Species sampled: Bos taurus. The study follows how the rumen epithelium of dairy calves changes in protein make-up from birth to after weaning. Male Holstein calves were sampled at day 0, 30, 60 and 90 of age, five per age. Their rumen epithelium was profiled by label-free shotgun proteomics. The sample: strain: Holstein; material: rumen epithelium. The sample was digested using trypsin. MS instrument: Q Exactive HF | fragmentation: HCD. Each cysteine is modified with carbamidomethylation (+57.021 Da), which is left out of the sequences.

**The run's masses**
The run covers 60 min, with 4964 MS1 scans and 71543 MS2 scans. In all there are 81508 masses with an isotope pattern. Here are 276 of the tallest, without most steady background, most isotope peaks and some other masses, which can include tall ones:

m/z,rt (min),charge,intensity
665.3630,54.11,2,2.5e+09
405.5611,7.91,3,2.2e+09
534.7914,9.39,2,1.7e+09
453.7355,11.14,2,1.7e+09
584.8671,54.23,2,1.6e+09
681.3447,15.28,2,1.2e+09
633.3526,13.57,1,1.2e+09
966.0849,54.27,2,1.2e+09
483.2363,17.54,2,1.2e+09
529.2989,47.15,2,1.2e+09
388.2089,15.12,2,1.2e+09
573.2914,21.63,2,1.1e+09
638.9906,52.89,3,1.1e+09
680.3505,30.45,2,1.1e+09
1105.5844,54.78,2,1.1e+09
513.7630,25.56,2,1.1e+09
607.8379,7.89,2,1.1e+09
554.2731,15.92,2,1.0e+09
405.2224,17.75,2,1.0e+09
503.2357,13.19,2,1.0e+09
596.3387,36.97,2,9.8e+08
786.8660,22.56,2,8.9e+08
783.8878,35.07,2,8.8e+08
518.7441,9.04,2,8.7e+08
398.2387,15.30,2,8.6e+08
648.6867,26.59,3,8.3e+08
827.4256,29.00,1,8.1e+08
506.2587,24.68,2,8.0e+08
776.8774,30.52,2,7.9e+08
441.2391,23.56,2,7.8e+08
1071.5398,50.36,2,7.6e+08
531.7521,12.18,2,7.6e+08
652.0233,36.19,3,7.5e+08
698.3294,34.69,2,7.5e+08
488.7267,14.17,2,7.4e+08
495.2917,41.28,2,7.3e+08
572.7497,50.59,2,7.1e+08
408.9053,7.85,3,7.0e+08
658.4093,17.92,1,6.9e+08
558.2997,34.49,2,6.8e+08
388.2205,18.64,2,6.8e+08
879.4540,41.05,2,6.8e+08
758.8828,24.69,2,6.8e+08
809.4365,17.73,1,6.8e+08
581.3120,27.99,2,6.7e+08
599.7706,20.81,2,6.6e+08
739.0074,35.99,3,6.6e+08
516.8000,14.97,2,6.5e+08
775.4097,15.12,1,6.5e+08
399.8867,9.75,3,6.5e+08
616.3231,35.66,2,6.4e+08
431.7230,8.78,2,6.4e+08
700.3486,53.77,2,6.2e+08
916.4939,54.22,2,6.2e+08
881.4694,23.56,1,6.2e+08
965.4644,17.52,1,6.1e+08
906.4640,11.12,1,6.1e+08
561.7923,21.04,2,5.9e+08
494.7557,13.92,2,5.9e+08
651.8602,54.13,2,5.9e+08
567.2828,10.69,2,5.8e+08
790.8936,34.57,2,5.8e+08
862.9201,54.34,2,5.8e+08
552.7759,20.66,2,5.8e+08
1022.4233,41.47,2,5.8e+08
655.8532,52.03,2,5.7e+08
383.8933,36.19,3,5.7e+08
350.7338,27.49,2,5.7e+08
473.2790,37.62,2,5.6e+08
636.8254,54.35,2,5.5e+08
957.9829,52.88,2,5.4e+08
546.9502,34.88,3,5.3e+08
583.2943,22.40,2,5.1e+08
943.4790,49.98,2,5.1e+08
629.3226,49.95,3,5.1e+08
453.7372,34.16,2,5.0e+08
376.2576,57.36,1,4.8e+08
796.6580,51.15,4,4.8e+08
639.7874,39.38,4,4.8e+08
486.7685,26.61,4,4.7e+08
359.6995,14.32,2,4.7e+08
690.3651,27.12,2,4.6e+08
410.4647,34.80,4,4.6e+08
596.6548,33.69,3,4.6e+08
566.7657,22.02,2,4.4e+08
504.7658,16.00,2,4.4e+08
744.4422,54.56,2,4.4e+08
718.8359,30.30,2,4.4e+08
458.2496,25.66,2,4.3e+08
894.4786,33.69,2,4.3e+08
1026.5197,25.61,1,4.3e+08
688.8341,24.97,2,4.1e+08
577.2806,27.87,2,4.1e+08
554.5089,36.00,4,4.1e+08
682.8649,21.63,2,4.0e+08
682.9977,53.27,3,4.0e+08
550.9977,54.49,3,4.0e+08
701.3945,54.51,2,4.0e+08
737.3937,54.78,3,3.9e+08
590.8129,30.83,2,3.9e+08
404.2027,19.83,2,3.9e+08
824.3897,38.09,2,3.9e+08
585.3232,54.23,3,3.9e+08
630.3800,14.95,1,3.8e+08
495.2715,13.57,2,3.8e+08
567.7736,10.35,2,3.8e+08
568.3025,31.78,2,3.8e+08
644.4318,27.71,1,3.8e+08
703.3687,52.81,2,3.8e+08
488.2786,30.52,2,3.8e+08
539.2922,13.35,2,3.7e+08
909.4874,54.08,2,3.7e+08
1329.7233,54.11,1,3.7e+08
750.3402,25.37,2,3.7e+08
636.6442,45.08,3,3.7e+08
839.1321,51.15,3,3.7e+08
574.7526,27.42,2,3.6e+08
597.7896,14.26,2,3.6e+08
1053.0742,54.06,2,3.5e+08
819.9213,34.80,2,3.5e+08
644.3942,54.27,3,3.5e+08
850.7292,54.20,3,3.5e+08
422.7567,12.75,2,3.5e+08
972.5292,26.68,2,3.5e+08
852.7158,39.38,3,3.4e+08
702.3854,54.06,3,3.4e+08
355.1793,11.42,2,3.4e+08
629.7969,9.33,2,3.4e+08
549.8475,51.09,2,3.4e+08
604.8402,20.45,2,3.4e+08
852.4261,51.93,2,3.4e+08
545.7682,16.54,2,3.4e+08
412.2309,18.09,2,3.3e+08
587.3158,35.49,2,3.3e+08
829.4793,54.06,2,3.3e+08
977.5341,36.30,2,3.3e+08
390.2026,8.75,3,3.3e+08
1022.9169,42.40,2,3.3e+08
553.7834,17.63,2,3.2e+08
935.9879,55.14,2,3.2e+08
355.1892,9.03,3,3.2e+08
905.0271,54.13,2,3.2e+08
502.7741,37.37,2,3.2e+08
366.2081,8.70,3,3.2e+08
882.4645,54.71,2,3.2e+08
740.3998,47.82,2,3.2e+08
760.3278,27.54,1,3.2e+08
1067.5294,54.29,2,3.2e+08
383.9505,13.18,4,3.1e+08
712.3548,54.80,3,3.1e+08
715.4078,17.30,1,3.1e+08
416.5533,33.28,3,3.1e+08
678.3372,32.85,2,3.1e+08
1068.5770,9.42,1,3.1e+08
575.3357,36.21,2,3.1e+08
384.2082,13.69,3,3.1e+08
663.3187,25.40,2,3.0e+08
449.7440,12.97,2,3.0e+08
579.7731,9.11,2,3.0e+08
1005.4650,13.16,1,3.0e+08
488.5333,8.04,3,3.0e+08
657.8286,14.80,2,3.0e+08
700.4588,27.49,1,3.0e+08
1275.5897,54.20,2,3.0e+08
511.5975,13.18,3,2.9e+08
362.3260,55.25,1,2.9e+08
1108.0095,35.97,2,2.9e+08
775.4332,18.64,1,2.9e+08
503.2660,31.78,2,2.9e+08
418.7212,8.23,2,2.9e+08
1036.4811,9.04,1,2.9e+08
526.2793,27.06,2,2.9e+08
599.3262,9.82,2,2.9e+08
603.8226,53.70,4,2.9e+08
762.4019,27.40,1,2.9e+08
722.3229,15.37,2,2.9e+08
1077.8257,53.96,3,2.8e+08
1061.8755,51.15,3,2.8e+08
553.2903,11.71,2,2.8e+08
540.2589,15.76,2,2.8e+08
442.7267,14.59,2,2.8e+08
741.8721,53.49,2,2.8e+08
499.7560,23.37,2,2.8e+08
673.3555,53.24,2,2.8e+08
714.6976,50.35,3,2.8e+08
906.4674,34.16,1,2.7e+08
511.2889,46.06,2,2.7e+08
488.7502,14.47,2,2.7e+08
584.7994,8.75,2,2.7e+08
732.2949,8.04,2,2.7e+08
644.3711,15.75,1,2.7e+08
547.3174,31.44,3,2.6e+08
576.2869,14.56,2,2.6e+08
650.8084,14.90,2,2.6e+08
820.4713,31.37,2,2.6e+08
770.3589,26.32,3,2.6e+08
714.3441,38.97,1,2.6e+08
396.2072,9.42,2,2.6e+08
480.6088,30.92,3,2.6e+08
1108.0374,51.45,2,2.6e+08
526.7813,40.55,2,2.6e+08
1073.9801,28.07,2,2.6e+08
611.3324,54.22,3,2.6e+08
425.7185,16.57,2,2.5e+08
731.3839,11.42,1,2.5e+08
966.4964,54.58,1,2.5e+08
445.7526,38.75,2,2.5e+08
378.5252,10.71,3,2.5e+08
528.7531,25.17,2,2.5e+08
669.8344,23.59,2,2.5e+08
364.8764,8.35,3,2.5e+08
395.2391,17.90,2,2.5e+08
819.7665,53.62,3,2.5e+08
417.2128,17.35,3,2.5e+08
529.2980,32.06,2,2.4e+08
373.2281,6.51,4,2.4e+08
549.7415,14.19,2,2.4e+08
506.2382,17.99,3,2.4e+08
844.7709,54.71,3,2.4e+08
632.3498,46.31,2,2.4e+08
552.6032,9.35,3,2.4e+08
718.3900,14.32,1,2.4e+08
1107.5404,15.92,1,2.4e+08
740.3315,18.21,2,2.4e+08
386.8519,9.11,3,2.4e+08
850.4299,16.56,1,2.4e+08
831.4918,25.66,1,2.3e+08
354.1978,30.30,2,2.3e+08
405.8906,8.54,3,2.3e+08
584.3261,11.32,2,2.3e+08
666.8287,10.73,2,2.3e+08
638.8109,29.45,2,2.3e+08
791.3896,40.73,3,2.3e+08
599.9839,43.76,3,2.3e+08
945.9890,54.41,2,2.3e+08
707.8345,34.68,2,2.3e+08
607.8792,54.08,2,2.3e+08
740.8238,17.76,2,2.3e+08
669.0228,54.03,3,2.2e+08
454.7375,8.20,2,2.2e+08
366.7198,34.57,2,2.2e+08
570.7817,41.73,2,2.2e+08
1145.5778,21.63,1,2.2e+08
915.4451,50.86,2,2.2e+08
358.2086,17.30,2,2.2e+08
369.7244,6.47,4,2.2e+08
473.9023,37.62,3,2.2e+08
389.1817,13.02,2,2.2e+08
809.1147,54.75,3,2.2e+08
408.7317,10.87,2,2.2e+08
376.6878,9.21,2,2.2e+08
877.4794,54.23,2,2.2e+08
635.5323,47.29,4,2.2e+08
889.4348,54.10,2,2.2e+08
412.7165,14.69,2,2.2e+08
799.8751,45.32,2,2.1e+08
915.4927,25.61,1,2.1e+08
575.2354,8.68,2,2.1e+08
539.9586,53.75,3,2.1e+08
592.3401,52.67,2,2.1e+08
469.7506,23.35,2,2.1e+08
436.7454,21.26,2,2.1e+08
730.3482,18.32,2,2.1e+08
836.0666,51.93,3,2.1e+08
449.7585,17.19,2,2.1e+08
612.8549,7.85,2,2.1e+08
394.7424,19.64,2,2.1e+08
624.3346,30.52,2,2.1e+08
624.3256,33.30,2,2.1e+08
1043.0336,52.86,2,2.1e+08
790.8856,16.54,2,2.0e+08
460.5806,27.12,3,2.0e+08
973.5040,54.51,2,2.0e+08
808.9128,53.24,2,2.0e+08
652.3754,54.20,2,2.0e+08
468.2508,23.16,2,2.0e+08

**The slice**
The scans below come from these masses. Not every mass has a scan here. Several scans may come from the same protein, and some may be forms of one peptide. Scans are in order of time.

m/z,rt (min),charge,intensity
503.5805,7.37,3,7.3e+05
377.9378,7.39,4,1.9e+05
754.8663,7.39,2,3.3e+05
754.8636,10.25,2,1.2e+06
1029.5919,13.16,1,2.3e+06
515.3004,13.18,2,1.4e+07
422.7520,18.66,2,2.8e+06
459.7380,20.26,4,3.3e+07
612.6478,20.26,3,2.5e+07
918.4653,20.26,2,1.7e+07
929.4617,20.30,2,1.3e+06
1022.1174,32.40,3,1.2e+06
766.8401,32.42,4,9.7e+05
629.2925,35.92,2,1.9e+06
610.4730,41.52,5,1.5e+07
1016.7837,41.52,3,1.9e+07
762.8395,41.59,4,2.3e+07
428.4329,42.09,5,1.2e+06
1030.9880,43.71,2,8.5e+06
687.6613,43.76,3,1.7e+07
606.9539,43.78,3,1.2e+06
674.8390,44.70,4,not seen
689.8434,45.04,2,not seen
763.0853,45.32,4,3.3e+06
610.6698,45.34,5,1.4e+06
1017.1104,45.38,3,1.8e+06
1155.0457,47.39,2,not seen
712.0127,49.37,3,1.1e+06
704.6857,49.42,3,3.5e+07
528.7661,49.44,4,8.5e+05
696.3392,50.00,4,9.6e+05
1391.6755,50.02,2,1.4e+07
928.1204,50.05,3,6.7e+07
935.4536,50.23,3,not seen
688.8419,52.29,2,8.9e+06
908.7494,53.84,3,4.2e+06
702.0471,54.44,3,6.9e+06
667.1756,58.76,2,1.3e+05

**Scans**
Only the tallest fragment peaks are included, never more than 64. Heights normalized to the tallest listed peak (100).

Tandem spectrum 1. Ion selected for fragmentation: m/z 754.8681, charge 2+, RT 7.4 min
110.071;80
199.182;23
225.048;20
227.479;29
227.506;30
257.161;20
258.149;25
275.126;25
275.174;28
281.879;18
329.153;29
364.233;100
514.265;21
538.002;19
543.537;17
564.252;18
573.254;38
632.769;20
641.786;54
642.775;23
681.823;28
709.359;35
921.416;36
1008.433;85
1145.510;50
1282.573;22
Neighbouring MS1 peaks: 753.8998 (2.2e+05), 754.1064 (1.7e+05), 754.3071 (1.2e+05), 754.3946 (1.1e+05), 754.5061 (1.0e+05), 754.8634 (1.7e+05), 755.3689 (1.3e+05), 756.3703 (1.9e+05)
What each peak is: y2 +QK = 275.17, y8 = 921.42, y9 +S = 1008.43, y10 +H = 1145.51, y10^2 = 573.25, y11 +H = 1282.57, y11^2 = 641.79, b3 +IIH = 364.23, b12^2 = 681.82, y2-H2O = 257.16, y2-NH3 = 258.15, y4-NH3 = 514.27, y10-H2O^2 = 564.25, y11-H2O^2 = 632.77, a2 = 199.18, int HH = 275.13, immonium H = 110.07
Top hit: IIHHSGSMDQQQK (0.99)
Protein: 1-phosphatidylinositol 4,5-bisphosphate phosphodiesterase delta-1 (PLCD1, P10895)

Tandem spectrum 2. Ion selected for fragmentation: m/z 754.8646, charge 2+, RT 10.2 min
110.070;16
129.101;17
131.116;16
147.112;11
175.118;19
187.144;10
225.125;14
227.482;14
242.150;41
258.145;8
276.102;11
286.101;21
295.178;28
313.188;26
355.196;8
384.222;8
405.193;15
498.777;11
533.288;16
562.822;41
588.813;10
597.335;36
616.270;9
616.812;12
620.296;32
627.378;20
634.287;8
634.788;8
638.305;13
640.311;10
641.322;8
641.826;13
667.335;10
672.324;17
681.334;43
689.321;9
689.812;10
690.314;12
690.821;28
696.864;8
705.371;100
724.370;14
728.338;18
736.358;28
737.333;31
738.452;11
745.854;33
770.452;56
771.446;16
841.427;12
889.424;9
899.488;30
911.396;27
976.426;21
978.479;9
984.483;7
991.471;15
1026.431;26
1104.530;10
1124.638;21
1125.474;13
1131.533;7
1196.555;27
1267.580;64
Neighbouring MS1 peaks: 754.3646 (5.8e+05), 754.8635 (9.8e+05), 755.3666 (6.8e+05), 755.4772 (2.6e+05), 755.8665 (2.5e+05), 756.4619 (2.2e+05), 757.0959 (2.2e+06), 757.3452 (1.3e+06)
What each peak is: y3 +KEE = 405.19, y4 +K = 533.29, y8 = 889.42, y9 +D[Cation:Na] = 1026.43, y11 +AV = 1196.56, y12 +A = 1267.58, y12^2 = 634.29, b2 +LQ = 242.15, b3 +A = 313.19, b4 +A = 384.22, b6 +VD[Cation:Na] = 620.30, b10 = 976.43, b11 +K = 1104.53, b12^2 +K = 616.81, b13^2 +E = 681.33, y13-H2O^2 = 689.32, y13-NH3^2 = 689.81, b2-NH3 = 225.13, b3-H2O = 295.18, b13-H2O^2 = 672.32, precursor-H2O^2 = 745.85, y12^2 13C = 634.79, y13-NH3^2 13C = 690.31
Top hit: LQAAVDGPSDKKEE with a sodium ion in place of a proton (+21.982 Da); the site is not settled (0.90)
Protein: B-cell receptor-associated protein (BCAP31, Q5E9F1)

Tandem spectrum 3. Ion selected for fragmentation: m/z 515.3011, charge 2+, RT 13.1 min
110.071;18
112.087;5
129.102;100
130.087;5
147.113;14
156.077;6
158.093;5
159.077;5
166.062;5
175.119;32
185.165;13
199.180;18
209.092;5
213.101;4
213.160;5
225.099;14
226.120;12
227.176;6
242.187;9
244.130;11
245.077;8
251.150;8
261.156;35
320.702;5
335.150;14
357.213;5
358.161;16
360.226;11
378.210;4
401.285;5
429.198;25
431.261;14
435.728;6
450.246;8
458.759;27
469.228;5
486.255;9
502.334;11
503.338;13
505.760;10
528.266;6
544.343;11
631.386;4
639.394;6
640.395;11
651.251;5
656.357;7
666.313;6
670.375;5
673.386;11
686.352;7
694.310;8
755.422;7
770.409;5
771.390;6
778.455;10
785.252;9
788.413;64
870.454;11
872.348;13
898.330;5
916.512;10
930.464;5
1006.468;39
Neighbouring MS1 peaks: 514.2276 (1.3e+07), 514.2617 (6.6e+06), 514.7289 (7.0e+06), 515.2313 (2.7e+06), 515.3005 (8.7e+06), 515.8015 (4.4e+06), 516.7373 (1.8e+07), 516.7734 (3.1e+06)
What each peak is: y1 +K = 147.11, y2 +N = 261.16, y3 +V = 360.23, y4 +A = 431.26, y5 +L = 544.34, y6 +E = 673.39, y7 +D = 788.41, y8 +K = 916.51, y8^2 = 458.76, b2 +LK = 242.19, b3 +D = 357.21, b4 +E = 486.26, b6 +LA = 670.38, y1-H2O = 129.10, y1-NH3 = 130.09, y2-NH3 = 244.13, y6-NH3 = 656.36, y7-H2O = 770.41, y7-NH3 = 771.39, y8-NH3^2 = 450.25, b4-NH3 = 469.23, int DEL = 358.16, int DELA = 429.20
Top hit: LKDELAVNK (0.99)
Protein: B-cell receptor-associated protein (BCAP31, Q5E9F1)

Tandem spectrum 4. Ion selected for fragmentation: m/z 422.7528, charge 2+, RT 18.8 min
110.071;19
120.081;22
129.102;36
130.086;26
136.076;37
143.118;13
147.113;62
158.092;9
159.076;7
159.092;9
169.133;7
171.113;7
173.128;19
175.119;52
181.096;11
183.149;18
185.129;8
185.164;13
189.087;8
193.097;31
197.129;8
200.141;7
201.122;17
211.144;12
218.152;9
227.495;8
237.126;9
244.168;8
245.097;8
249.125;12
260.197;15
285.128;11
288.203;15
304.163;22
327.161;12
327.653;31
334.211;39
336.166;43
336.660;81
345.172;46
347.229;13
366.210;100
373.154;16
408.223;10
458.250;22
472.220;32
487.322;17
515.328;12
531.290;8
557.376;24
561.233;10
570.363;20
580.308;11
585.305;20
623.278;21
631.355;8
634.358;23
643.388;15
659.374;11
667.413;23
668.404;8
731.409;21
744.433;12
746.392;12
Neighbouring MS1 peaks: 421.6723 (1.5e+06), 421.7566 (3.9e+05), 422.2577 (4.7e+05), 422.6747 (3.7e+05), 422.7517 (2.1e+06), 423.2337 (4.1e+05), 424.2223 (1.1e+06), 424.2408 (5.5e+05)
What each peak is: y1 +K = 147.11, y2 +I = 260.20, y5 +GAV = 487.32, y5^2 = 244.17, y6 +M[Oxidation] = 634.36, y7 +P = 731.41, y7^2 = 366.21, b2 +LP = 211.14, b6 = 585.31, y1-H2O = 129.10, y1-NH3 = 130.09, y6-CH4SO = 570.36, y7-CH4SO = 667.41, y7-CH4SO^2 = 334.21, a2 = 183.15, int PM[Oxidation]GA = 373.15, int PM[Oxidation]GAV = 472.22
Top hit: LPM[Oxidation]GAVIK (0.99)
Protein: Amine oxidase [flavin-containing] A (MAOA, P21398)

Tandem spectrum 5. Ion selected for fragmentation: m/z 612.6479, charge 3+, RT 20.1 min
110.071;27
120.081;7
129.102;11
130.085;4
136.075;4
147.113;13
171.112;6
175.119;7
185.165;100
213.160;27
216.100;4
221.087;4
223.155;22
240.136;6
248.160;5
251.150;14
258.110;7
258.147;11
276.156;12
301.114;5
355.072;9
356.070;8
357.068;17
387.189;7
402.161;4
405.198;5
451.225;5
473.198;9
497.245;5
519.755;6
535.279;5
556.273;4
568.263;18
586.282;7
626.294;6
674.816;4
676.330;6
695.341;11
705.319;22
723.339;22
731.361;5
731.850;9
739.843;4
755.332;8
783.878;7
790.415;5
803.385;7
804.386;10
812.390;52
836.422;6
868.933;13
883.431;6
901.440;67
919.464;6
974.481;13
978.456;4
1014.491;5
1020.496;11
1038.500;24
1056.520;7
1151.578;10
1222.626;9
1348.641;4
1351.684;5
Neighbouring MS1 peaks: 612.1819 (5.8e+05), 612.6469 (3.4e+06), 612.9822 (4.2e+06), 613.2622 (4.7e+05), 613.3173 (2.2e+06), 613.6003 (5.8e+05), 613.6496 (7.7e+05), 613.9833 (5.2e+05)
What each peak is: y1 +K = 147.11, y2 +E = 276.16, y3 +E = 405.20, y4 +Y = 568.26, y5 +H = 705.32, y6 +V = 804.39, y7 +P = 901.44, y7^2 = 451.23, y8 +H = 1038.50, y8^2 = 519.76, y9 +L = 1151.58, y10 +A = 1222.63, y11^2 +E = 676.33, y13^2 +SQ = 783.88, y14^2 +G = 812.39, y15^2 +L = 868.93, b2 +VL = 213.16, y1-H2O = 129.10, y1-NH3 = 130.09, y2-H2O = 258.15, y3-H2O = 387.19, y7-H2O = 883.43, y8-H2O = 1020.50, y12-H2O^2 = 731.36, y12-NH3^2 = 731.85, y14-H2O^2 = 803.39, a2 = 185.17, int LG = 171.11, int LH-CO = 223.16, int LH = 251.15, int QE = 258.11, int GSQE = 402.16, int PVHYE = 626.29, int PVHYEE = 755.33, immonium H = 110.07, immonium Y = 136.08
Top hit: VLGSQEALHPVHYEEK (0.99)
Protein: Amine oxidase [flavin-containing] A (MAOA, P21398) (or a close relative)

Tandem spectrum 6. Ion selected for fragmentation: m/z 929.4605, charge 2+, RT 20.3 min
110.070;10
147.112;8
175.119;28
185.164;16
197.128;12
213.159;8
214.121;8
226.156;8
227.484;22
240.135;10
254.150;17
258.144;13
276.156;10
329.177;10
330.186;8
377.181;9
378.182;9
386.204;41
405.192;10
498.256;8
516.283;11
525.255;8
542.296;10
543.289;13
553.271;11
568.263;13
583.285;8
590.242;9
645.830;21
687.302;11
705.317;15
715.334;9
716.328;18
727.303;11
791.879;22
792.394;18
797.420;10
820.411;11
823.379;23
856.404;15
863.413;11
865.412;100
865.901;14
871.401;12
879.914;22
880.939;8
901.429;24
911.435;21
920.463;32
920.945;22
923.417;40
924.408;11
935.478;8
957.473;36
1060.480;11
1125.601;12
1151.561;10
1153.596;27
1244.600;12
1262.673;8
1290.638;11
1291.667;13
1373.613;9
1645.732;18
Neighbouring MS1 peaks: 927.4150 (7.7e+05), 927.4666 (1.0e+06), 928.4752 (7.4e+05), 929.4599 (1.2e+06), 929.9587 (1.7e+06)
Relative to scan 5, this peptide measures about 21.98 Da heavier. Shared peaks include that scan's b2, y1, y2, y3, y4, y5 and y7. Moved by the same mass, divided by the ion's charge: that scan's y14^2 to 823.38, y15^2 to 879.91.
What each peak is: y1 +K = 147.11, y2 +E = 276.16, y3 +E = 405.19, y4 +Y = 568.26, y5 +H = 705.32, y7 +PV = 901.43, y14 = 1645.73, y14^2 = 823.38, y15^2 +L = 879.91, b2 +VL = 213.16, b8 = 820.41, b9 +H = 957.47, b11 +PV = 1153.60, b12 +H = 1290.64, b12^2 = 645.83, b14^2 +YE = 791.88, b15^2 +E = 856.40, y2-H2O = 258.14, y5-H2O = 687.30, y15-NH3^2 = 871.40, a2 = 185.16, a11 = 1125.60, precursor-H2O^2 = 920.46, precursor-NH3^2 = 920.95, int PV = 197.13, int LGSQ = 386.20, immonium H = 110.07
Top hit: VLGSQEALHPVHYEEK + a sodium ion in place of a proton (+21.982 Da) (site open) (0.90)
Protein: Amine oxidase [flavin-containing] A (MAOA, P21398) (or a close relative)

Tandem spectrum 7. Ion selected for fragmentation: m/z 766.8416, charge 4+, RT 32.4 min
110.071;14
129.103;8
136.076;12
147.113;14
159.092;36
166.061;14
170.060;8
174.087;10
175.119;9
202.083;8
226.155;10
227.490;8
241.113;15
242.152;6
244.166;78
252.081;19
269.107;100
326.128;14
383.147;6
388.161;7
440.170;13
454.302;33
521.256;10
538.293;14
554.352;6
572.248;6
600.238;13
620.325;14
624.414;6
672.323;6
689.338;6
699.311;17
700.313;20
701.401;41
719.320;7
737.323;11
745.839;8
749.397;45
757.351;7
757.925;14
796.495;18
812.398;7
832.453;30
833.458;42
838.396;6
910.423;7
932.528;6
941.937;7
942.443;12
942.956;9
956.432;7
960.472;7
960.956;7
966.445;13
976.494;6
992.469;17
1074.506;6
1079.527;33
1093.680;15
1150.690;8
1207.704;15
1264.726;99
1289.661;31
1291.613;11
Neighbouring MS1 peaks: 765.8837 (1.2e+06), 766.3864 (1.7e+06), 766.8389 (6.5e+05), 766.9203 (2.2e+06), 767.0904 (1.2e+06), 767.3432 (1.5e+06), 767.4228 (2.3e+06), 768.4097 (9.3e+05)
What each peak is: y1 +K = 147.11, y11^2 = 689.34, y13^2 +VM[Oxidation] = 812.40, y15^2 +CV = 941.94, y16^2 +T = 992.47, b2 +NS = 202.08, b3 +W = 388.16, y1-H2O = 129.10, y7-NH3 = 910.42, a2 = 174.09, immonium H = 110.07, immonium Y = 136.08, immonium W = 159.09, y15^2 13C = 942.44
Top hit: NSWQEGDTYTCVVM[Oxidation]HEALHNHYTQK (0.90)
Protein: Ig-like domain-containing protein (A0A3Q1M3L6)

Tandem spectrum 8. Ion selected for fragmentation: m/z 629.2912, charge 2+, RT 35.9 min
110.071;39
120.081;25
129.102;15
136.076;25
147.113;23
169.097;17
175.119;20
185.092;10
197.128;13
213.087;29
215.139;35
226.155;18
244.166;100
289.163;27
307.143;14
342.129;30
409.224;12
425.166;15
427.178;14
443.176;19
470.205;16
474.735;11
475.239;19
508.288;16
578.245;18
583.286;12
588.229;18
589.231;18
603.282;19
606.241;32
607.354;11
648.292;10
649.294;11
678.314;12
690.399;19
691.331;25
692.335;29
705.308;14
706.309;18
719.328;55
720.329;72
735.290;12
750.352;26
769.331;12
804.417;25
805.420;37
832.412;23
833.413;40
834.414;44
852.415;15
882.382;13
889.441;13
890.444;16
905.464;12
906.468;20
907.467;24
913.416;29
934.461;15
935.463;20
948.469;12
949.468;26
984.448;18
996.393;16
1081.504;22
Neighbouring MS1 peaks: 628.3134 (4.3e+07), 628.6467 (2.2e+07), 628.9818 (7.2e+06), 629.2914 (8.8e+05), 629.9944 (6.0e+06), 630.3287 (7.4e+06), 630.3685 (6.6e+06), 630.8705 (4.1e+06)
What each peak is: y1 +K = 147.11, y2 +C = 307.14, y3 +Y = 470.21, y4 +I = 583.29, y1-H2O = 129.10, b4-H2O = 427.18, a2 = 215.14, immonium Y = 136.08
Top hit: ELSDMVIYCK (0.90)
Protein: 1-phosphatidylinositol 4,5-bisphosphate phosphodiesterase delta-1 (PLCD1, P10895)

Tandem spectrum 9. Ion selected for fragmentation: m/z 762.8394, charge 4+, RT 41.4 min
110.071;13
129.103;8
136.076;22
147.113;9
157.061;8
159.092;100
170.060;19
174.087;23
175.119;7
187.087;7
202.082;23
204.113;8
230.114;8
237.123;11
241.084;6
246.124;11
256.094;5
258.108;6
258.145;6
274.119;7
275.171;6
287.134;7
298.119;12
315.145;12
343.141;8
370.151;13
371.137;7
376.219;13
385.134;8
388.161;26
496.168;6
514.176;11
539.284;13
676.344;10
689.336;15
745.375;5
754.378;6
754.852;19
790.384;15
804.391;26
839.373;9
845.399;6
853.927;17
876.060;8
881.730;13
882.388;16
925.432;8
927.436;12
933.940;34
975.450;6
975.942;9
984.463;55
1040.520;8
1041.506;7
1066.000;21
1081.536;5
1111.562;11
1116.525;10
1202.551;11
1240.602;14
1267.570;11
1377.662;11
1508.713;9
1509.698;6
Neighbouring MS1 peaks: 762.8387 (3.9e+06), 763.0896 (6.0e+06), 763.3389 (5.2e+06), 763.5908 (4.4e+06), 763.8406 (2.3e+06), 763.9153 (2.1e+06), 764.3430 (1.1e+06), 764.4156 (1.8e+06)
Compared with scan 7, this peptide measures about 16.01 Da lighter. Shared peaks include scan 7's b2, b3, y1 and y11^2. Moved by the same mass, divided by the ion's charge: that scan's y13^2 to 804.39, y15^2 to 933.94, y16^2 to 984.46.
What each peak is: y1 +K = 147.11, y2 +Q = 275.17, y3 +T = 376.22, y4 +Y = 539.28, y5 +H = 676.34, y6 +N = 790.38, y7 +H = 927.44, y8 +L = 1040.52, y9 +A = 1111.56, y10 +E = 1240.60, y11 +H = 1377.66, y11^2 = 689.34, y12 +M = 1508.71, y12^2 = 754.85, y13^2 +V = 804.39, y14^2 +V = 853.93, y15^2 +C = 933.94, y16^2 +T = 984.46, y17^2 +Y = 1066.00, y18^2 +T = 1116.53, y20^2 +GD = 1202.55, b2 +NS = 202.08, b3 +W = 388.16, y1-H2O = 129.10, y2-NH3 = 258.15, y15-NH3^2 = 925.43, y16-H2O^2 = 975.45, y16-NH3^2 = 975.94, b3-H2O = 370.15, b3-NH3 = 371.14, a2 = 174.09, int TQ = 230.11, int SW-CO = 246.12, int QE = 258.11, int SW = 274.12, int WQ = 315.15, immonium H = 110.07, immonium Y = 136.08, immonium W = 159.09
Top hit: NSWQEGDTYTCVVMHEALHNHYTQK (0.99)
Protein: Ig-like domain-containing protein (A0A3Q1M3L6)

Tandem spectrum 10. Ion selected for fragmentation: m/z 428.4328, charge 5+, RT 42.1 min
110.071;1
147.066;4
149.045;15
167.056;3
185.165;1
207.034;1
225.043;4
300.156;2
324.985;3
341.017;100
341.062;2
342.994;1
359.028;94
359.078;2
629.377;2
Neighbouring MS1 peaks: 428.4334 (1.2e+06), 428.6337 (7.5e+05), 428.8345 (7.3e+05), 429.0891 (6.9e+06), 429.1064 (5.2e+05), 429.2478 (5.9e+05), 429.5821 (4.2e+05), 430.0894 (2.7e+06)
What each peak is: -
Top hit: no reliable match

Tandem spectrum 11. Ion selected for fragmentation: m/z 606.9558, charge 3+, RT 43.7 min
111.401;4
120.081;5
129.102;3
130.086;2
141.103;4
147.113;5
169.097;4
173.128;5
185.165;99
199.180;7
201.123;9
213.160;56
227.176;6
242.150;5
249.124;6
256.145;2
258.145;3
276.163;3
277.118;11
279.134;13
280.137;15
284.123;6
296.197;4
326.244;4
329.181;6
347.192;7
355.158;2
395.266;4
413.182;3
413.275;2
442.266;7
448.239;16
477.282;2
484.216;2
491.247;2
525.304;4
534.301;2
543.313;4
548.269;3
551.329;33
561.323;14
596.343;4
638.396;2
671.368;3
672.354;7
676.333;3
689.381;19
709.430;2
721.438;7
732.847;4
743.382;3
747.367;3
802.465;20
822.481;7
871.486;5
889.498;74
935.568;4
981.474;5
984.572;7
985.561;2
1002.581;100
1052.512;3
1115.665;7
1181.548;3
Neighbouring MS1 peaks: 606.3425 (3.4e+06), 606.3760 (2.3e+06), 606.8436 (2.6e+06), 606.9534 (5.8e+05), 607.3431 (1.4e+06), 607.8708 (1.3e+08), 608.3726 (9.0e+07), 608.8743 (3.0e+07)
What each peak is: y1 +K = 147.11, y5 = 676.33, y6 +A = 747.37, y8 +PH = 981.47, y8^2 = 491.25, y9 +A = 1052.51, y10 +E = 1181.55, y12^2 +PW = 732.85, b2 +PA = 169.10, b3 +D = 284.12, b4 +A = 355.16, y1-H2O = 129.10, y1-NH3 = 130.09, a2 = 141.10
Top hit: PADAPWEAPHAVEWDK (0.90)
Protein: Amine oxidase [flavin-containing] A (MAOA, P21398)

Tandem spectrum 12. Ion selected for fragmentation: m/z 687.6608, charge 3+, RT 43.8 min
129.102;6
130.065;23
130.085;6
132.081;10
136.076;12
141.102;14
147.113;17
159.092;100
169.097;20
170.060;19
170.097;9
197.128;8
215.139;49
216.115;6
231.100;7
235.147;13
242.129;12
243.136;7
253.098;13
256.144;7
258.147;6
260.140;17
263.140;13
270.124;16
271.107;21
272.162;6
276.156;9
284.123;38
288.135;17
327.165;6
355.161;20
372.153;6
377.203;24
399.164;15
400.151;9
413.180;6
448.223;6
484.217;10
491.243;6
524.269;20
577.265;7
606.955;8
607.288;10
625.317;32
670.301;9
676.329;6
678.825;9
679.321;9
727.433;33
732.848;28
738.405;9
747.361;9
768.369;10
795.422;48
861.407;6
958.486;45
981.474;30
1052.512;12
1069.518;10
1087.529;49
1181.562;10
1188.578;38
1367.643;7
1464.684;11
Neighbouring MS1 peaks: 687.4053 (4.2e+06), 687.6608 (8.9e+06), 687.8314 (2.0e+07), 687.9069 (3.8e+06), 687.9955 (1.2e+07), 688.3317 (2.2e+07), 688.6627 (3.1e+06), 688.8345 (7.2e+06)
Against scan 11, this peptide measures about 242.11 Da heavier. The two peak together, so the shorter may have broken off the longer in the ion source. Recurring here: scan 11's y1, y5, y6, y8, y8^2, y9, y10 and y12^2.
What each peak is: y1 +K = 147.11, y3 +WD = 448.22, y4 +E = 577.27, y5 +V = 676.33, y6 +A = 747.36, y8 +PH = 981.47, y8^2 = 491.24, y9 +A = 1052.51, y10 +E = 1181.56, y11 +W = 1367.64, y12 +P = 1464.68, y12^2 = 732.85, y13^2 +A = 768.37, y15^2 +AD = 861.41, y16^3 +P = 606.96, b2 +EI = 243.14, y1-H2O = 129.10, y1-NH3 = 130.09, a2 = 215.14, int PAD = 284.12, int PADA = 355.16, int PWE = 413.18, int APWE = 484.22, immonium W = 159.09, y16^3 13C = 607.29
Top hit: EIPADAPWEAPHAVEWDK (0.99)
Protein: Amine oxidase [flavin-containing] A (MAOA, P21398)

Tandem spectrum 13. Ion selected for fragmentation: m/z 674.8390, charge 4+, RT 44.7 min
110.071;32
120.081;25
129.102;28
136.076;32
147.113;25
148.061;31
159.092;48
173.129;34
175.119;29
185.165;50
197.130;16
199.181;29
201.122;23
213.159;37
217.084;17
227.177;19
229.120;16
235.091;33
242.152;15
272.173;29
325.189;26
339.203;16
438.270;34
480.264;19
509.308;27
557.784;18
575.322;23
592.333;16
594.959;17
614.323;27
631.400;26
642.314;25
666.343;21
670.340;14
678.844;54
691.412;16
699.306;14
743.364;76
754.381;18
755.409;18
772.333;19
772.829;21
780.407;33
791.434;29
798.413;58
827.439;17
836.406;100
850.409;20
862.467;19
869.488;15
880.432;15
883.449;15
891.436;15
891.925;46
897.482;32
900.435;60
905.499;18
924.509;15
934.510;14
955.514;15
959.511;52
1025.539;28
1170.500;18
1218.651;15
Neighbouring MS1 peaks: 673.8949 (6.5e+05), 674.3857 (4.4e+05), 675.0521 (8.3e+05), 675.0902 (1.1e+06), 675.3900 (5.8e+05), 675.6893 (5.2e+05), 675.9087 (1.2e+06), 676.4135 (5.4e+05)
What each peak is: y1 +R = 175.12, y2 +P = 272.17, y9^2 = 557.78, y10^2 +L = 614.32, y11^2 +E = 678.84, y12^2 +E = 743.36, y13^2 +W = 836.41, y14^2 +Q = 900.44, b7 = 798.41, b8 +V = 897.48, b9 +Q = 1025.54, y14-H2O^2 = 891.44, y14-NH3^2 = 891.93, b7-H2O = 780.41, a8 = 869.49, precursor-H2O^4 = 670.34, immonium W = 159.09
Top hit: EIRPNSTVQWEELCRPWVSGPR (0.90)
Protein: Coagulation factor XIII A chain (F13A1, F1MW44)

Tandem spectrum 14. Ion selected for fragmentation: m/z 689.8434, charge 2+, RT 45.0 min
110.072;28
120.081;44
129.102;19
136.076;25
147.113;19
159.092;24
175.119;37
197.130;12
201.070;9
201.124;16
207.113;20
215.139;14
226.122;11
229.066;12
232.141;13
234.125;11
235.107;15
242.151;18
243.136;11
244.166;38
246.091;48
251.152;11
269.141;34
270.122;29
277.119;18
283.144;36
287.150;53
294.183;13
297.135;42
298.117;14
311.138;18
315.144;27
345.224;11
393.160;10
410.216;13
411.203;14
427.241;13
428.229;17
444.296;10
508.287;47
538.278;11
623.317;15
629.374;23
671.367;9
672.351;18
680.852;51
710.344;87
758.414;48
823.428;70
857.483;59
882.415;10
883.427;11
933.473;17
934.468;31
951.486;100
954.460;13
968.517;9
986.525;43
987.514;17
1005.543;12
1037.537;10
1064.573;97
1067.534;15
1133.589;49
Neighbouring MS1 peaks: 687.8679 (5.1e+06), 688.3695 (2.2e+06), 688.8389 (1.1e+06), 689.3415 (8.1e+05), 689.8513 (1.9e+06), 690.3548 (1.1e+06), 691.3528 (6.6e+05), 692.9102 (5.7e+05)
What each peak is: y1 +R = 175.12, y2 +G = 232.14, y3 +L = 345.22, y4 +V = 444.30, y6 +NA = 629.37, y7 +E = 758.41, y8 +V = 857.48, y9 +E = 986.53, y10 +F = 1133.59, b2 +MN = 246.09, b3 +F = 393.16, y9-H2O = 968.52, b2-NH3 = 229.07, immonium F = 120.08
Top hit: MNFEVENAVLGR (0.99)
Protein: Coagulation factor XIII A chain (F13A1, F1MW44)

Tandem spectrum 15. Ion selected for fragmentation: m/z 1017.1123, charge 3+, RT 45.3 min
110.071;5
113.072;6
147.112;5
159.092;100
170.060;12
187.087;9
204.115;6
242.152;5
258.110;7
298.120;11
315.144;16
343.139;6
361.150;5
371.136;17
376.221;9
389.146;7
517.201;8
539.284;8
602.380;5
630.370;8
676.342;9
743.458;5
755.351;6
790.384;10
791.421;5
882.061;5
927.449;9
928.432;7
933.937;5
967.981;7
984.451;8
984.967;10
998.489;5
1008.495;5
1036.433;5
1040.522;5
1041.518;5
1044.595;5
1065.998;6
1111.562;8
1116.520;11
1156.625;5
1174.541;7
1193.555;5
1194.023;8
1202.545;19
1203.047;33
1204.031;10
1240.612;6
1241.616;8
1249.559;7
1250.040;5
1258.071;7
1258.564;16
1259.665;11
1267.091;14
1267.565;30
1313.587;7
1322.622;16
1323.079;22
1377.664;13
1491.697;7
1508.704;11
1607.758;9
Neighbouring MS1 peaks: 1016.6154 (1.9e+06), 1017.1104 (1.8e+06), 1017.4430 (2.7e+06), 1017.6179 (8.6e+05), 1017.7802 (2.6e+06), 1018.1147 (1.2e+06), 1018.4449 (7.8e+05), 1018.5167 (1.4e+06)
Relative to scan 9, the neutral mass is about 0.99 Da heavier. Shared peaks include that scan's y10, y11, y12, y15^2, y16^2, y17^2, y18^2 and y20^2. Moved by the same mass: scan 9's b3 to 389.15.
What each peak is: y1 +K = 147.11, y3 +TQ = 376.22, y4 +Y = 539.28, y5 +H = 676.34, y6 +N = 790.38, y7 +H = 927.45, y8 +L = 1040.52, y9 +A = 1111.56, y10 +E = 1240.61, y11 +H = 1377.66, y12 +M = 1508.70, y13 +V = 1607.76, y15^2 +CV = 933.94, y16^2 +T = 984.45, y17^2 +Y = 1066.00, y18^2 +T = 1116.52, y20^2 +GD = 1202.55, y21^2 +E = 1267.09, b3 +N[Deamidated]SW = 389.15, b4 +Q = 517.20, y12-NH3 = 1491.70, y20-H2O^2 = 1193.56, y20-NH3^2 = 1194.02, y21-H2O^2 = 1258.07, y21-NH3^2 = 1258.56, b3-H2O = 371.14, a3 = 361.15, int QE = 258.11, int WQ = 315.14, immonium H = 110.07, immonium W = 159.09, y8 13C = 1041.52, y20^2 13C = 1203.05, y10 13C = 1241.62
Top hit: N[Deamidated]SWQEGDTYTCVVMHEALHNHYTQK (0.95)
Protein: Ig-like domain-containing protein (A0A3Q1M3L6)

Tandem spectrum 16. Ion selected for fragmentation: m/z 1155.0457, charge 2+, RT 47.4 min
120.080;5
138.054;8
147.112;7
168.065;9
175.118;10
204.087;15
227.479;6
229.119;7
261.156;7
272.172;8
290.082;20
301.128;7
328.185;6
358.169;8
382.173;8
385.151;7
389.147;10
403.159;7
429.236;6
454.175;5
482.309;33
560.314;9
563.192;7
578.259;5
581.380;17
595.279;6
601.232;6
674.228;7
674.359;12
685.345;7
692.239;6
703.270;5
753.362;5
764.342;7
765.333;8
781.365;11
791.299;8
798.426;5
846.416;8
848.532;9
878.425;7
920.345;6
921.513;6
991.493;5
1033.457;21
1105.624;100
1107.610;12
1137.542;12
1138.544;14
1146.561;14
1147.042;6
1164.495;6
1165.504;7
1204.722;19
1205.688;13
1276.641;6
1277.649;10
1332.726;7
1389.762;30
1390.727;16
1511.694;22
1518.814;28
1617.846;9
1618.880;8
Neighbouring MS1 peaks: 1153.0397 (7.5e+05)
What each peak is: y1 +R = 175.12, y2 +P = 272.17, y4 +PL = 482.31, y5 +V = 581.38, y8 +PAV = 848.53, y10 +PC = 1105.62, y12 +QV = 1332.73, y13 +G = 1389.76, y14 +E = 1518.81, y15 +V = 1617.85, b2 +EC = 290.08, b3 +I = 403.16, b4 +C = 563.19, b5 +E = 692.24, b6 +V = 791.30, b7 +E = 920.35, b3-H2O = 385.15, b5-H2O = 674.23, precursor-NH3^2 = 1146.56, int EV = 229.12, int CEV = 389.15
Top hit: ECICEVEGQVPCPAVVPLPR (0.90)
Protein: Small ribosomal subunit protein mS25 (MRPS25, P82669)

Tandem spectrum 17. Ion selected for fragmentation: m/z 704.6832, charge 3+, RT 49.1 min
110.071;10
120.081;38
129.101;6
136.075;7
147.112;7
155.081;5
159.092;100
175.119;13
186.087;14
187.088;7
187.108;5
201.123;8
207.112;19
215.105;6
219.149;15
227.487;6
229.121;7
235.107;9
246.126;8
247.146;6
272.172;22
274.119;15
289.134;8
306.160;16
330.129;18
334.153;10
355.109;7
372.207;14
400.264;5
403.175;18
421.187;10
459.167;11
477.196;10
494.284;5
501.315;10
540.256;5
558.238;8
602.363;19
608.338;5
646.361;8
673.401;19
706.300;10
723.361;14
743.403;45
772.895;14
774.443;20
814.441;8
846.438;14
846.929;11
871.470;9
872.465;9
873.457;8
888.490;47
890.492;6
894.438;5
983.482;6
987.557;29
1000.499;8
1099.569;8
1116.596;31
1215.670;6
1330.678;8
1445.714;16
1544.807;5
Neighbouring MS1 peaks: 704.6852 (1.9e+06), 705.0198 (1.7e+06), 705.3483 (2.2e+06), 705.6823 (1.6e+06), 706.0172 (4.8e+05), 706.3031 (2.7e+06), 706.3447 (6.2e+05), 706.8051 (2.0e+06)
What each peak is: y1 +R = 175.12, y2 +P = 272.17, y3 +K = 400.26, y4 +T = 501.32, y5 +T = 602.36, y6 +A = 673.40, y7 +T = 774.44, y8 +N = 888.49, y9 +V = 987.56, y9^2 = 494.28, y10 +E = 1116.60, y11 +V = 1215.67, y11^2 = 608.34, y12 +D = 1330.68, y13 +D = 1445.71, y13^2 = 723.36, y14 +V = 1544.81, y14^2 = 772.90, y15^2 +F = 846.44, b2 +FS = 235.11, b3 +W = 421.19, y8-NH3 = 871.47, y10-NH3 = 1099.57, b3-H2O = 403.18, a2 = 207.11, int FV-CO = 219.15, int FV = 247.15, int SW = 274.12, int WF-CO = 306.16, int VDD = 330.13, int WF = 334.15, int FVDD = 477.20, immonium F = 120.08, immonium W = 159.09
Top hit: FSWFVDDVEVNTATTKPR (0.99)
Protein: Ig-like domain-containing protein (A0A3Q1M3L6)

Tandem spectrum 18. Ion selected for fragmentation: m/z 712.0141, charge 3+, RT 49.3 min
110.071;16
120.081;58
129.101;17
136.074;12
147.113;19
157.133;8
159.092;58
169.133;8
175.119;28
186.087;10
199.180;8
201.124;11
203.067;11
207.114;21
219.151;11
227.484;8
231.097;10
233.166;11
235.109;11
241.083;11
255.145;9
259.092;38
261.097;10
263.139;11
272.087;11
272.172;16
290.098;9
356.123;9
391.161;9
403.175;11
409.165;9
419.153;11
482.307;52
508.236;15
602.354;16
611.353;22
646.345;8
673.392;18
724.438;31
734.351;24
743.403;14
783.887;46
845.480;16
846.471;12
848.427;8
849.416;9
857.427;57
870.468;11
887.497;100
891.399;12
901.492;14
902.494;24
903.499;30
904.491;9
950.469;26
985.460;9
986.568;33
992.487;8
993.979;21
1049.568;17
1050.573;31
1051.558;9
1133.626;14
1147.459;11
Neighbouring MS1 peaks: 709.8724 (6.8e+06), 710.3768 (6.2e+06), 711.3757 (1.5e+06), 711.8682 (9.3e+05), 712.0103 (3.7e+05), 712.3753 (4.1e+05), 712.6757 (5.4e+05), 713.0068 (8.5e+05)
Compared with scan 17, this peptide measures about 21.99 Da heavier. Shared peaks include that scan's b2, y1, y2, y5 and y6. Moved by the same mass, divided by the ion's charge: scan 17's y13^2 to 734.35, y14^2 to 783.89, y15^2 to 857.43.
What each peak is: y1 +R = 175.12, y2 +P = 272.17, y5 +TTK = 602.35, y6 +A = 673.39, y13^2 = 734.35, y14^2 +V = 783.89, y15^2 +F = 857.43, y16^2 +W = 950.47, y17^2 +S = 993.98, b2 +FS = 235.11, b9 = 1147.46, y2-NH3 = 255.15, y8-H2O = 870.47, y15-H2O^2 = 848.43, y17-NH3^2 = 985.46, b3-H2O = 403.18, a2 = 207.11, immonium F = 120.08, immonium W = 159.09
Top hit: FSWFVDDVEVNTATTKPR, carrying a sodium ion in place of a proton (+21.982 Da) at an undetermined site (0.90)
Protein: Ig-like domain-containing protein (A0A3Q1M3L6)

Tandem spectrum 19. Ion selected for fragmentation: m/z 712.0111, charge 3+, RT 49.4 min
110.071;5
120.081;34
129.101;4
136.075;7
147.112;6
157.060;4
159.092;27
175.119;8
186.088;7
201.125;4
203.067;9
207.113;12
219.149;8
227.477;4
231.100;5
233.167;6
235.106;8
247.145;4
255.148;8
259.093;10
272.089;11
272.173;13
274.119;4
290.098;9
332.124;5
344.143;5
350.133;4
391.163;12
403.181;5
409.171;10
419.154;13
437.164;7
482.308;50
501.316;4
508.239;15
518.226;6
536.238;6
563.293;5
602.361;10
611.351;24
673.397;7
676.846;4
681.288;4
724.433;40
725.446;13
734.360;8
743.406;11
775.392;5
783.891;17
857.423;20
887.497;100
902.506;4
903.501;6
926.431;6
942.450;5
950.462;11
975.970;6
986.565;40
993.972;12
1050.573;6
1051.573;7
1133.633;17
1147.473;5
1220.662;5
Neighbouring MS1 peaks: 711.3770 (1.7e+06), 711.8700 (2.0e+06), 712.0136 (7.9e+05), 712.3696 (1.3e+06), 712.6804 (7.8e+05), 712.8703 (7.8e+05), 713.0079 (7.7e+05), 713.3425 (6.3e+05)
Same precursor as scan 18 and at about the same time. Recurring here: scan 18's y2, y5, y6, y13^2, y14^2, y15^2, y16^2 and y17^2.
What each peak is: y1 +R = 175.12, y2 +P = 272.17, y4 +TK = 501.32, y5 +T = 602.36, y6 +A = 673.40, y12^2 = 676.85, y13^2 +D = 734.36, y14^2 +V = 783.89, y15^2 +F = 857.42, y16^2 +W = 950.46, y17^2 +S = 993.97, b2 +FS = 235.11, b9 = 1147.47, y2-NH3 = 255.15, y14-NH3^2 = 775.39, b3-H2O = 403.18, a2 = 207.11, immonium F = 120.08, immonium W = 159.09
Top hit: FSWFVDDVEVNTATTKPR plus a sodium ion in place of a proton (+21.982 Da), site not determined (0.90)
Protein: Ig-like domain-containing protein (A0A3Q1M3L6)

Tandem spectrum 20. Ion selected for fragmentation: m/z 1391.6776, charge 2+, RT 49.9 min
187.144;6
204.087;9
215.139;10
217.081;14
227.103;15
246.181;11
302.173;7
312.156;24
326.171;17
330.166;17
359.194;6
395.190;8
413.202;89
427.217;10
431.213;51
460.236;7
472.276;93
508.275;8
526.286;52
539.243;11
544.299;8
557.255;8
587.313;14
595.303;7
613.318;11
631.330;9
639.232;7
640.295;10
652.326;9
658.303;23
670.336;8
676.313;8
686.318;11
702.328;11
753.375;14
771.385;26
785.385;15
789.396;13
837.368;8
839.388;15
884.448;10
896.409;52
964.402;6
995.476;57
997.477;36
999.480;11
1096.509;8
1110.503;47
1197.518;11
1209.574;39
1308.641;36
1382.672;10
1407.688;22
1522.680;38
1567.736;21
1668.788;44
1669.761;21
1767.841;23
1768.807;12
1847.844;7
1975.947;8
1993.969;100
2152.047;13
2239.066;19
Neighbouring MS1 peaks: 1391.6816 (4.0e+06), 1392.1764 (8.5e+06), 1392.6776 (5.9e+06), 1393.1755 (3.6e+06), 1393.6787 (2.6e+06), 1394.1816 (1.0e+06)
What each peak is: y2 +VK = 246.18, y4 +PE = 472.28, y6 +DD = 702.33, y7 +H = 839.39, y8 +G = 896.41, y9 +V = 995.48, y10 +D = 1110.50, y11 +V = 1209.57, y12 +V = 1308.64, y14 +CV = 1567.74, y15 +T = 1668.79, y16 +V = 1767.84, y18 +PE = 1993.97, y18^2 = 997.48, y21 +SGT = 2239.07, b2 +DT = 217.08, b3 +L = 330.17, b4 +T = 431.21, b5 +I = 544.30, b6 +S = 631.33, b8 +GT = 789.40, y18-H2O = 1975.95, b3-H2O = 312.16, b4-H2O = 413.20, b5-H2O = 526.29, b6-H2O = 613.32, b7-H2O = 670.34, b8-H2O = 771.39, a3 = 302.17, precursor-H2O^2 = 1382.67, int TL-CO = 187.14, int TL = 215.14, int PE = 227.10, int PEV = 326.17, int TISG = 359.19, int TPEV = 427.22, int PEVTCV = 686.32
Top hit: DTLTISGTPEVTCVVVDVGHDDPEVK (0.99)
Protein: Ig-like domain-containing protein (A0A3Q1M3L6)

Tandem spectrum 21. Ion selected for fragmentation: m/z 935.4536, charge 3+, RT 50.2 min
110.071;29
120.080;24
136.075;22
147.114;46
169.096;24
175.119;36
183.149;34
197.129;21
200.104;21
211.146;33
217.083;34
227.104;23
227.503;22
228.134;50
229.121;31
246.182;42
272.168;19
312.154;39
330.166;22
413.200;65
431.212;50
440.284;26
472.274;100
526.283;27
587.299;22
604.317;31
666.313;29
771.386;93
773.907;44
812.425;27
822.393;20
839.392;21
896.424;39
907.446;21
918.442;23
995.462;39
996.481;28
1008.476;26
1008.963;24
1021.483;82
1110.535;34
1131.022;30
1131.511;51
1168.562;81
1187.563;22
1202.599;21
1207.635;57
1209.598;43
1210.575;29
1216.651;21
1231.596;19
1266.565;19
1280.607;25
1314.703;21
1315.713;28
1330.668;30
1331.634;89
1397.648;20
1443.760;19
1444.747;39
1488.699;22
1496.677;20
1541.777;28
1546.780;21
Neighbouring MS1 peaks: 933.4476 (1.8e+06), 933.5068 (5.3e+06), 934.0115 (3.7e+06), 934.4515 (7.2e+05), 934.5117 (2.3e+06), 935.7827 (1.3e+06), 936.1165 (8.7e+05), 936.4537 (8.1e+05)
Against scan 20, this peptide measures about 22.00 Da heavier. Recurring here: that scan's b3, b4, y2, y4, y7, y8, y9 and y11. Moved by the same mass, divided by the ion's charge: that scan's y18^2 to 1008.48.
What each peak is: y1 +K = 147.11, y2 +V = 246.18, y4 +PE = 472.27, y5 +D = 587.30, y7 +HD = 839.39, y8 +G = 896.42, y9 +V = 995.46, y11 +VD = 1209.60, y18^2 = 1008.48, y21^2 +SGT = 1131.02, y22^2 +I = 1187.56, b2 +DT = 217.08, b3 +L = 330.17, b4 +T = 431.21, b13 = 1397.65, b14 +V = 1496.68, b3-H2O = 312.15, b4-H2O = 413.20, b5-H2O = 526.28, b8-H2O = 771.39, immonium H = 110.07
Top hit: DTLTISGTPEVTCVVVDVGHDDPEVK, carrying a sodium ion in place of a proton (+21.982 Da) at an undetermined site (0.90)
Protein: Ig-like domain-containing protein (A0A3Q1M3L6)

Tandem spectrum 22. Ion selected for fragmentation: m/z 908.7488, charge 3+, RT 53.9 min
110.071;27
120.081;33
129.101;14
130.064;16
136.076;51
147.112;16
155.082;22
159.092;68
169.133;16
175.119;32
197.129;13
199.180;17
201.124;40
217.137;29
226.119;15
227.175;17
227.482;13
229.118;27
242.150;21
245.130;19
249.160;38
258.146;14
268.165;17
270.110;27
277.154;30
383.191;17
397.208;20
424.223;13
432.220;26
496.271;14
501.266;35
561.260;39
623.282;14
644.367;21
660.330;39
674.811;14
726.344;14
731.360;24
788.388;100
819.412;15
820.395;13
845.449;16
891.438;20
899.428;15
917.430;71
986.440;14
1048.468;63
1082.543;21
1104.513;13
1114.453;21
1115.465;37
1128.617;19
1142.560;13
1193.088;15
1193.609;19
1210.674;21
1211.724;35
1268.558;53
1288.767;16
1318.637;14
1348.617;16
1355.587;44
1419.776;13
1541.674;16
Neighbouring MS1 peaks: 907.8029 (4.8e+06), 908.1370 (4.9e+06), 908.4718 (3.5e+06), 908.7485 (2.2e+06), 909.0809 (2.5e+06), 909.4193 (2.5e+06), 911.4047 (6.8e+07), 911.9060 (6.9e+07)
What each peak is: y1 +R = 175.12, y4 +AGE = 432.22, y5 +E = 561.26, y6 +V = 660.33, y7 +A = 731.36, y8 +G = 788.39, y9 +E = 917.43, y10 +M = 1048.47, y12 +GY = 1268.56, y13 +S = 1355.59, y14 +W = 1541.67, b2 +IY = 277.15, b3 +F = 424.22, y9-H2O = 899.43, a2 = 249.16, int VE-CO = 201.12, int VE = 229.12, immonium F = 120.08, immonium Y = 136.08, immonium W = 159.09
Top hit: IYFAGTETATQWSGYMEGAVEAGER (0.99)
Protein: Amine oxidase [flavin-containing] A (MAOA, P21398)

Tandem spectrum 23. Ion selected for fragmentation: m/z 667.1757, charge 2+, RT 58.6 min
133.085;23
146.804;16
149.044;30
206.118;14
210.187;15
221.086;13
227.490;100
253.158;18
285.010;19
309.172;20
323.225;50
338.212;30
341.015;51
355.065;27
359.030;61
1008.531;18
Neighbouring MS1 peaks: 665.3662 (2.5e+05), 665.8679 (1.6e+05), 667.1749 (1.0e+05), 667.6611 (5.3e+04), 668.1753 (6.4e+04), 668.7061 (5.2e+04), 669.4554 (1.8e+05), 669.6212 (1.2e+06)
What each peak is: -
Top hit: no peptide assigned

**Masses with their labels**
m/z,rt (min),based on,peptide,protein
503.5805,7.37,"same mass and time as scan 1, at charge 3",IIHHSGSMDQQQK,PLCD1
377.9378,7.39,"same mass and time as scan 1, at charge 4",IIHHSGSMDQQQK,PLCD1
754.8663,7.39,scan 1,IIHHSGSMDQQQK,PLCD1
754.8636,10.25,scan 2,"LQAAVDGPSDKKEE and a sodium ion in place of a proton (+21.982 Da), position not fixed by the fragments",BCAP31
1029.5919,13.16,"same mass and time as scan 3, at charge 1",LKDELAVNK,BCAP31
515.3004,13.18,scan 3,LKDELAVNK,BCAP31
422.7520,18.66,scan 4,LPM[Oxidation]GAVIK,MAOA
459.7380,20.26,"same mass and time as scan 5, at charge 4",VLGSQEALHPVHYEEK,MAOA (or a close relative)
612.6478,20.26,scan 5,VLGSQEALHPVHYEEK,MAOA (or a close relative)
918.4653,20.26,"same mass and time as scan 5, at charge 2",VLGSQEALHPVHYEEK,MAOA (or a close relative)
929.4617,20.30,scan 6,VLGSQEALHPVHYEEK + a sodium ion in place of a proton (+21.982 Da) (site open),MAOA (or a close relative)
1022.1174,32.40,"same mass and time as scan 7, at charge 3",NSWQEGDTYTCVVM[Oxidation]HEALHNHYTQK,Ig-like domain-containing protein (A0A3Q1M3L6)
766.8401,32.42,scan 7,NSWQEGDTYTCVVM[Oxidation]HEALHNHYTQK,Ig-like domain-containing protein (A0A3Q1M3L6)
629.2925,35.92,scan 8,ELSDMVIYCK,PLCD1
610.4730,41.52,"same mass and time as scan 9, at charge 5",NSWQEGDTYTCVVMHEALHNHYTQK,Ig-like domain-containing protein (A0A3Q1M3L6)
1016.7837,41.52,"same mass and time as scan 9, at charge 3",NSWQEGDTYTCVVMHEALHNHYTQK,Ig-like domain-containing protein (A0A3Q1M3L6)
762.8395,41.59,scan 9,NSWQEGDTYTCVVMHEALHNHYTQK,Ig-like domain-containing protein (A0A3Q1M3L6)
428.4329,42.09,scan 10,not assigned,-
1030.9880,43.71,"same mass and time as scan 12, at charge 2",EIPADAPWEAPHAVEWDK,MAOA
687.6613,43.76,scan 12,EIPADAPWEAPHAVEWDK,MAOA
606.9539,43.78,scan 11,PADAPWEAPHAVEWDK,MAOA
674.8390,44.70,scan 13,EIRPNSTVQWEELCRPWVSGPR,F13A1
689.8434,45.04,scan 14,MNFEVENAVLGR,F13A1
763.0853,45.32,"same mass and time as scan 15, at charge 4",N[Deamidated]SWQEGDTYTCVVMHEALHNHYTQK,Ig-like domain-containing protein (A0A3Q1M3L6)
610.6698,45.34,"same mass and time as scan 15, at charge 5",N[Deamidated]SWQEGDTYTCVVMHEALHNHYTQK,Ig-like domain-containing protein (A0A3Q1M3L6)
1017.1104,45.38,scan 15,N[Deamidated]SWQEGDTYTCVVMHEALHNHYTQK,Ig-like domain-containing protein (A0A3Q1M3L6)
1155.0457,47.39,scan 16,ECICEVEGQVPCPAVVPLPR,MRPS25
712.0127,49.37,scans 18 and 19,"FSWFVDDVEVNTATTKPR, carrying a sodium ion in place of a proton (+21.982 Da) at an undetermined site",Ig-like domain-containing protein (A0A3Q1M3L6)
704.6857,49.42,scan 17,FSWFVDDVEVNTATTKPR,Ig-like domain-containing protein (A0A3Q1M3L6)
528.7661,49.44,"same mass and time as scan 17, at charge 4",FSWFVDDVEVNTATTKPR,Ig-like domain-containing protein (A0A3Q1M3L6)
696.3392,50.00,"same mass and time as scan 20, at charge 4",DTLTISGTPEVTCVVVDVGHDDPEVK,Ig-like domain-containing protein (A0A3Q1M3L6)
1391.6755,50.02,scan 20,DTLTISGTPEVTCVVVDVGHDDPEVK,Ig-like domain-containing protein (A0A3Q1M3L6)
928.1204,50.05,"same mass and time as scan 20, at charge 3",DTLTISGTPEVTCVVVDVGHDDPEVK,Ig-like domain-containing protein (A0A3Q1M3L6)
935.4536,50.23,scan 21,"DTLTISGTPEVTCVVVDVGHDDPEVK plus a sodium ion in place of a proton (+21.982 Da), site not determined",Ig-like domain-containing protein (A0A3Q1M3L6)
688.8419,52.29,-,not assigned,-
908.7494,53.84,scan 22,IYFAGTETATQWSGYMEGAVEAGER,MAOA
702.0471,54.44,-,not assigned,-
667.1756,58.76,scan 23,not assigned,-

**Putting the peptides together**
- Scans 1 and 8: 2 peptides of 1-phosphatidylinositol 4,5-bisphosphate phosphodiesterase delta-1 (PLCD1, P10895). These scans cover residues 128-140 and 491-500 of its 756 residues.
- Scans 2 and 3: 2 peptides of B-cell receptor-associated protein (BCAP31, Q5E9F1). These scans cover residues 190-198 and 232-245 of its 245 residues.
- Scans 4, 5, 6, 11, 12 and 22: 5 peptides of Amine oxidase [flavin-containing] A (MAOA, P21398). These scans cover residues 137-154, 298-305, 380-395 and 430-454 of its 527 residues. 1 of the peptides could also come from a close relative.
- Scans 7, 9, 15, 17, 18, 19, 20 and 21: 3 peptides of Ig-like domain-containing protein (A0A3Q1M3L6). These scans cover residues 155-198 and 323-347 of its 425 residues.
- Scans 13 and 14: 2 peptides of Coagulation factor XIII A chain (F13A1, F1MW44). These scans cover residues 521-532 and 683-704 of its 732 residues.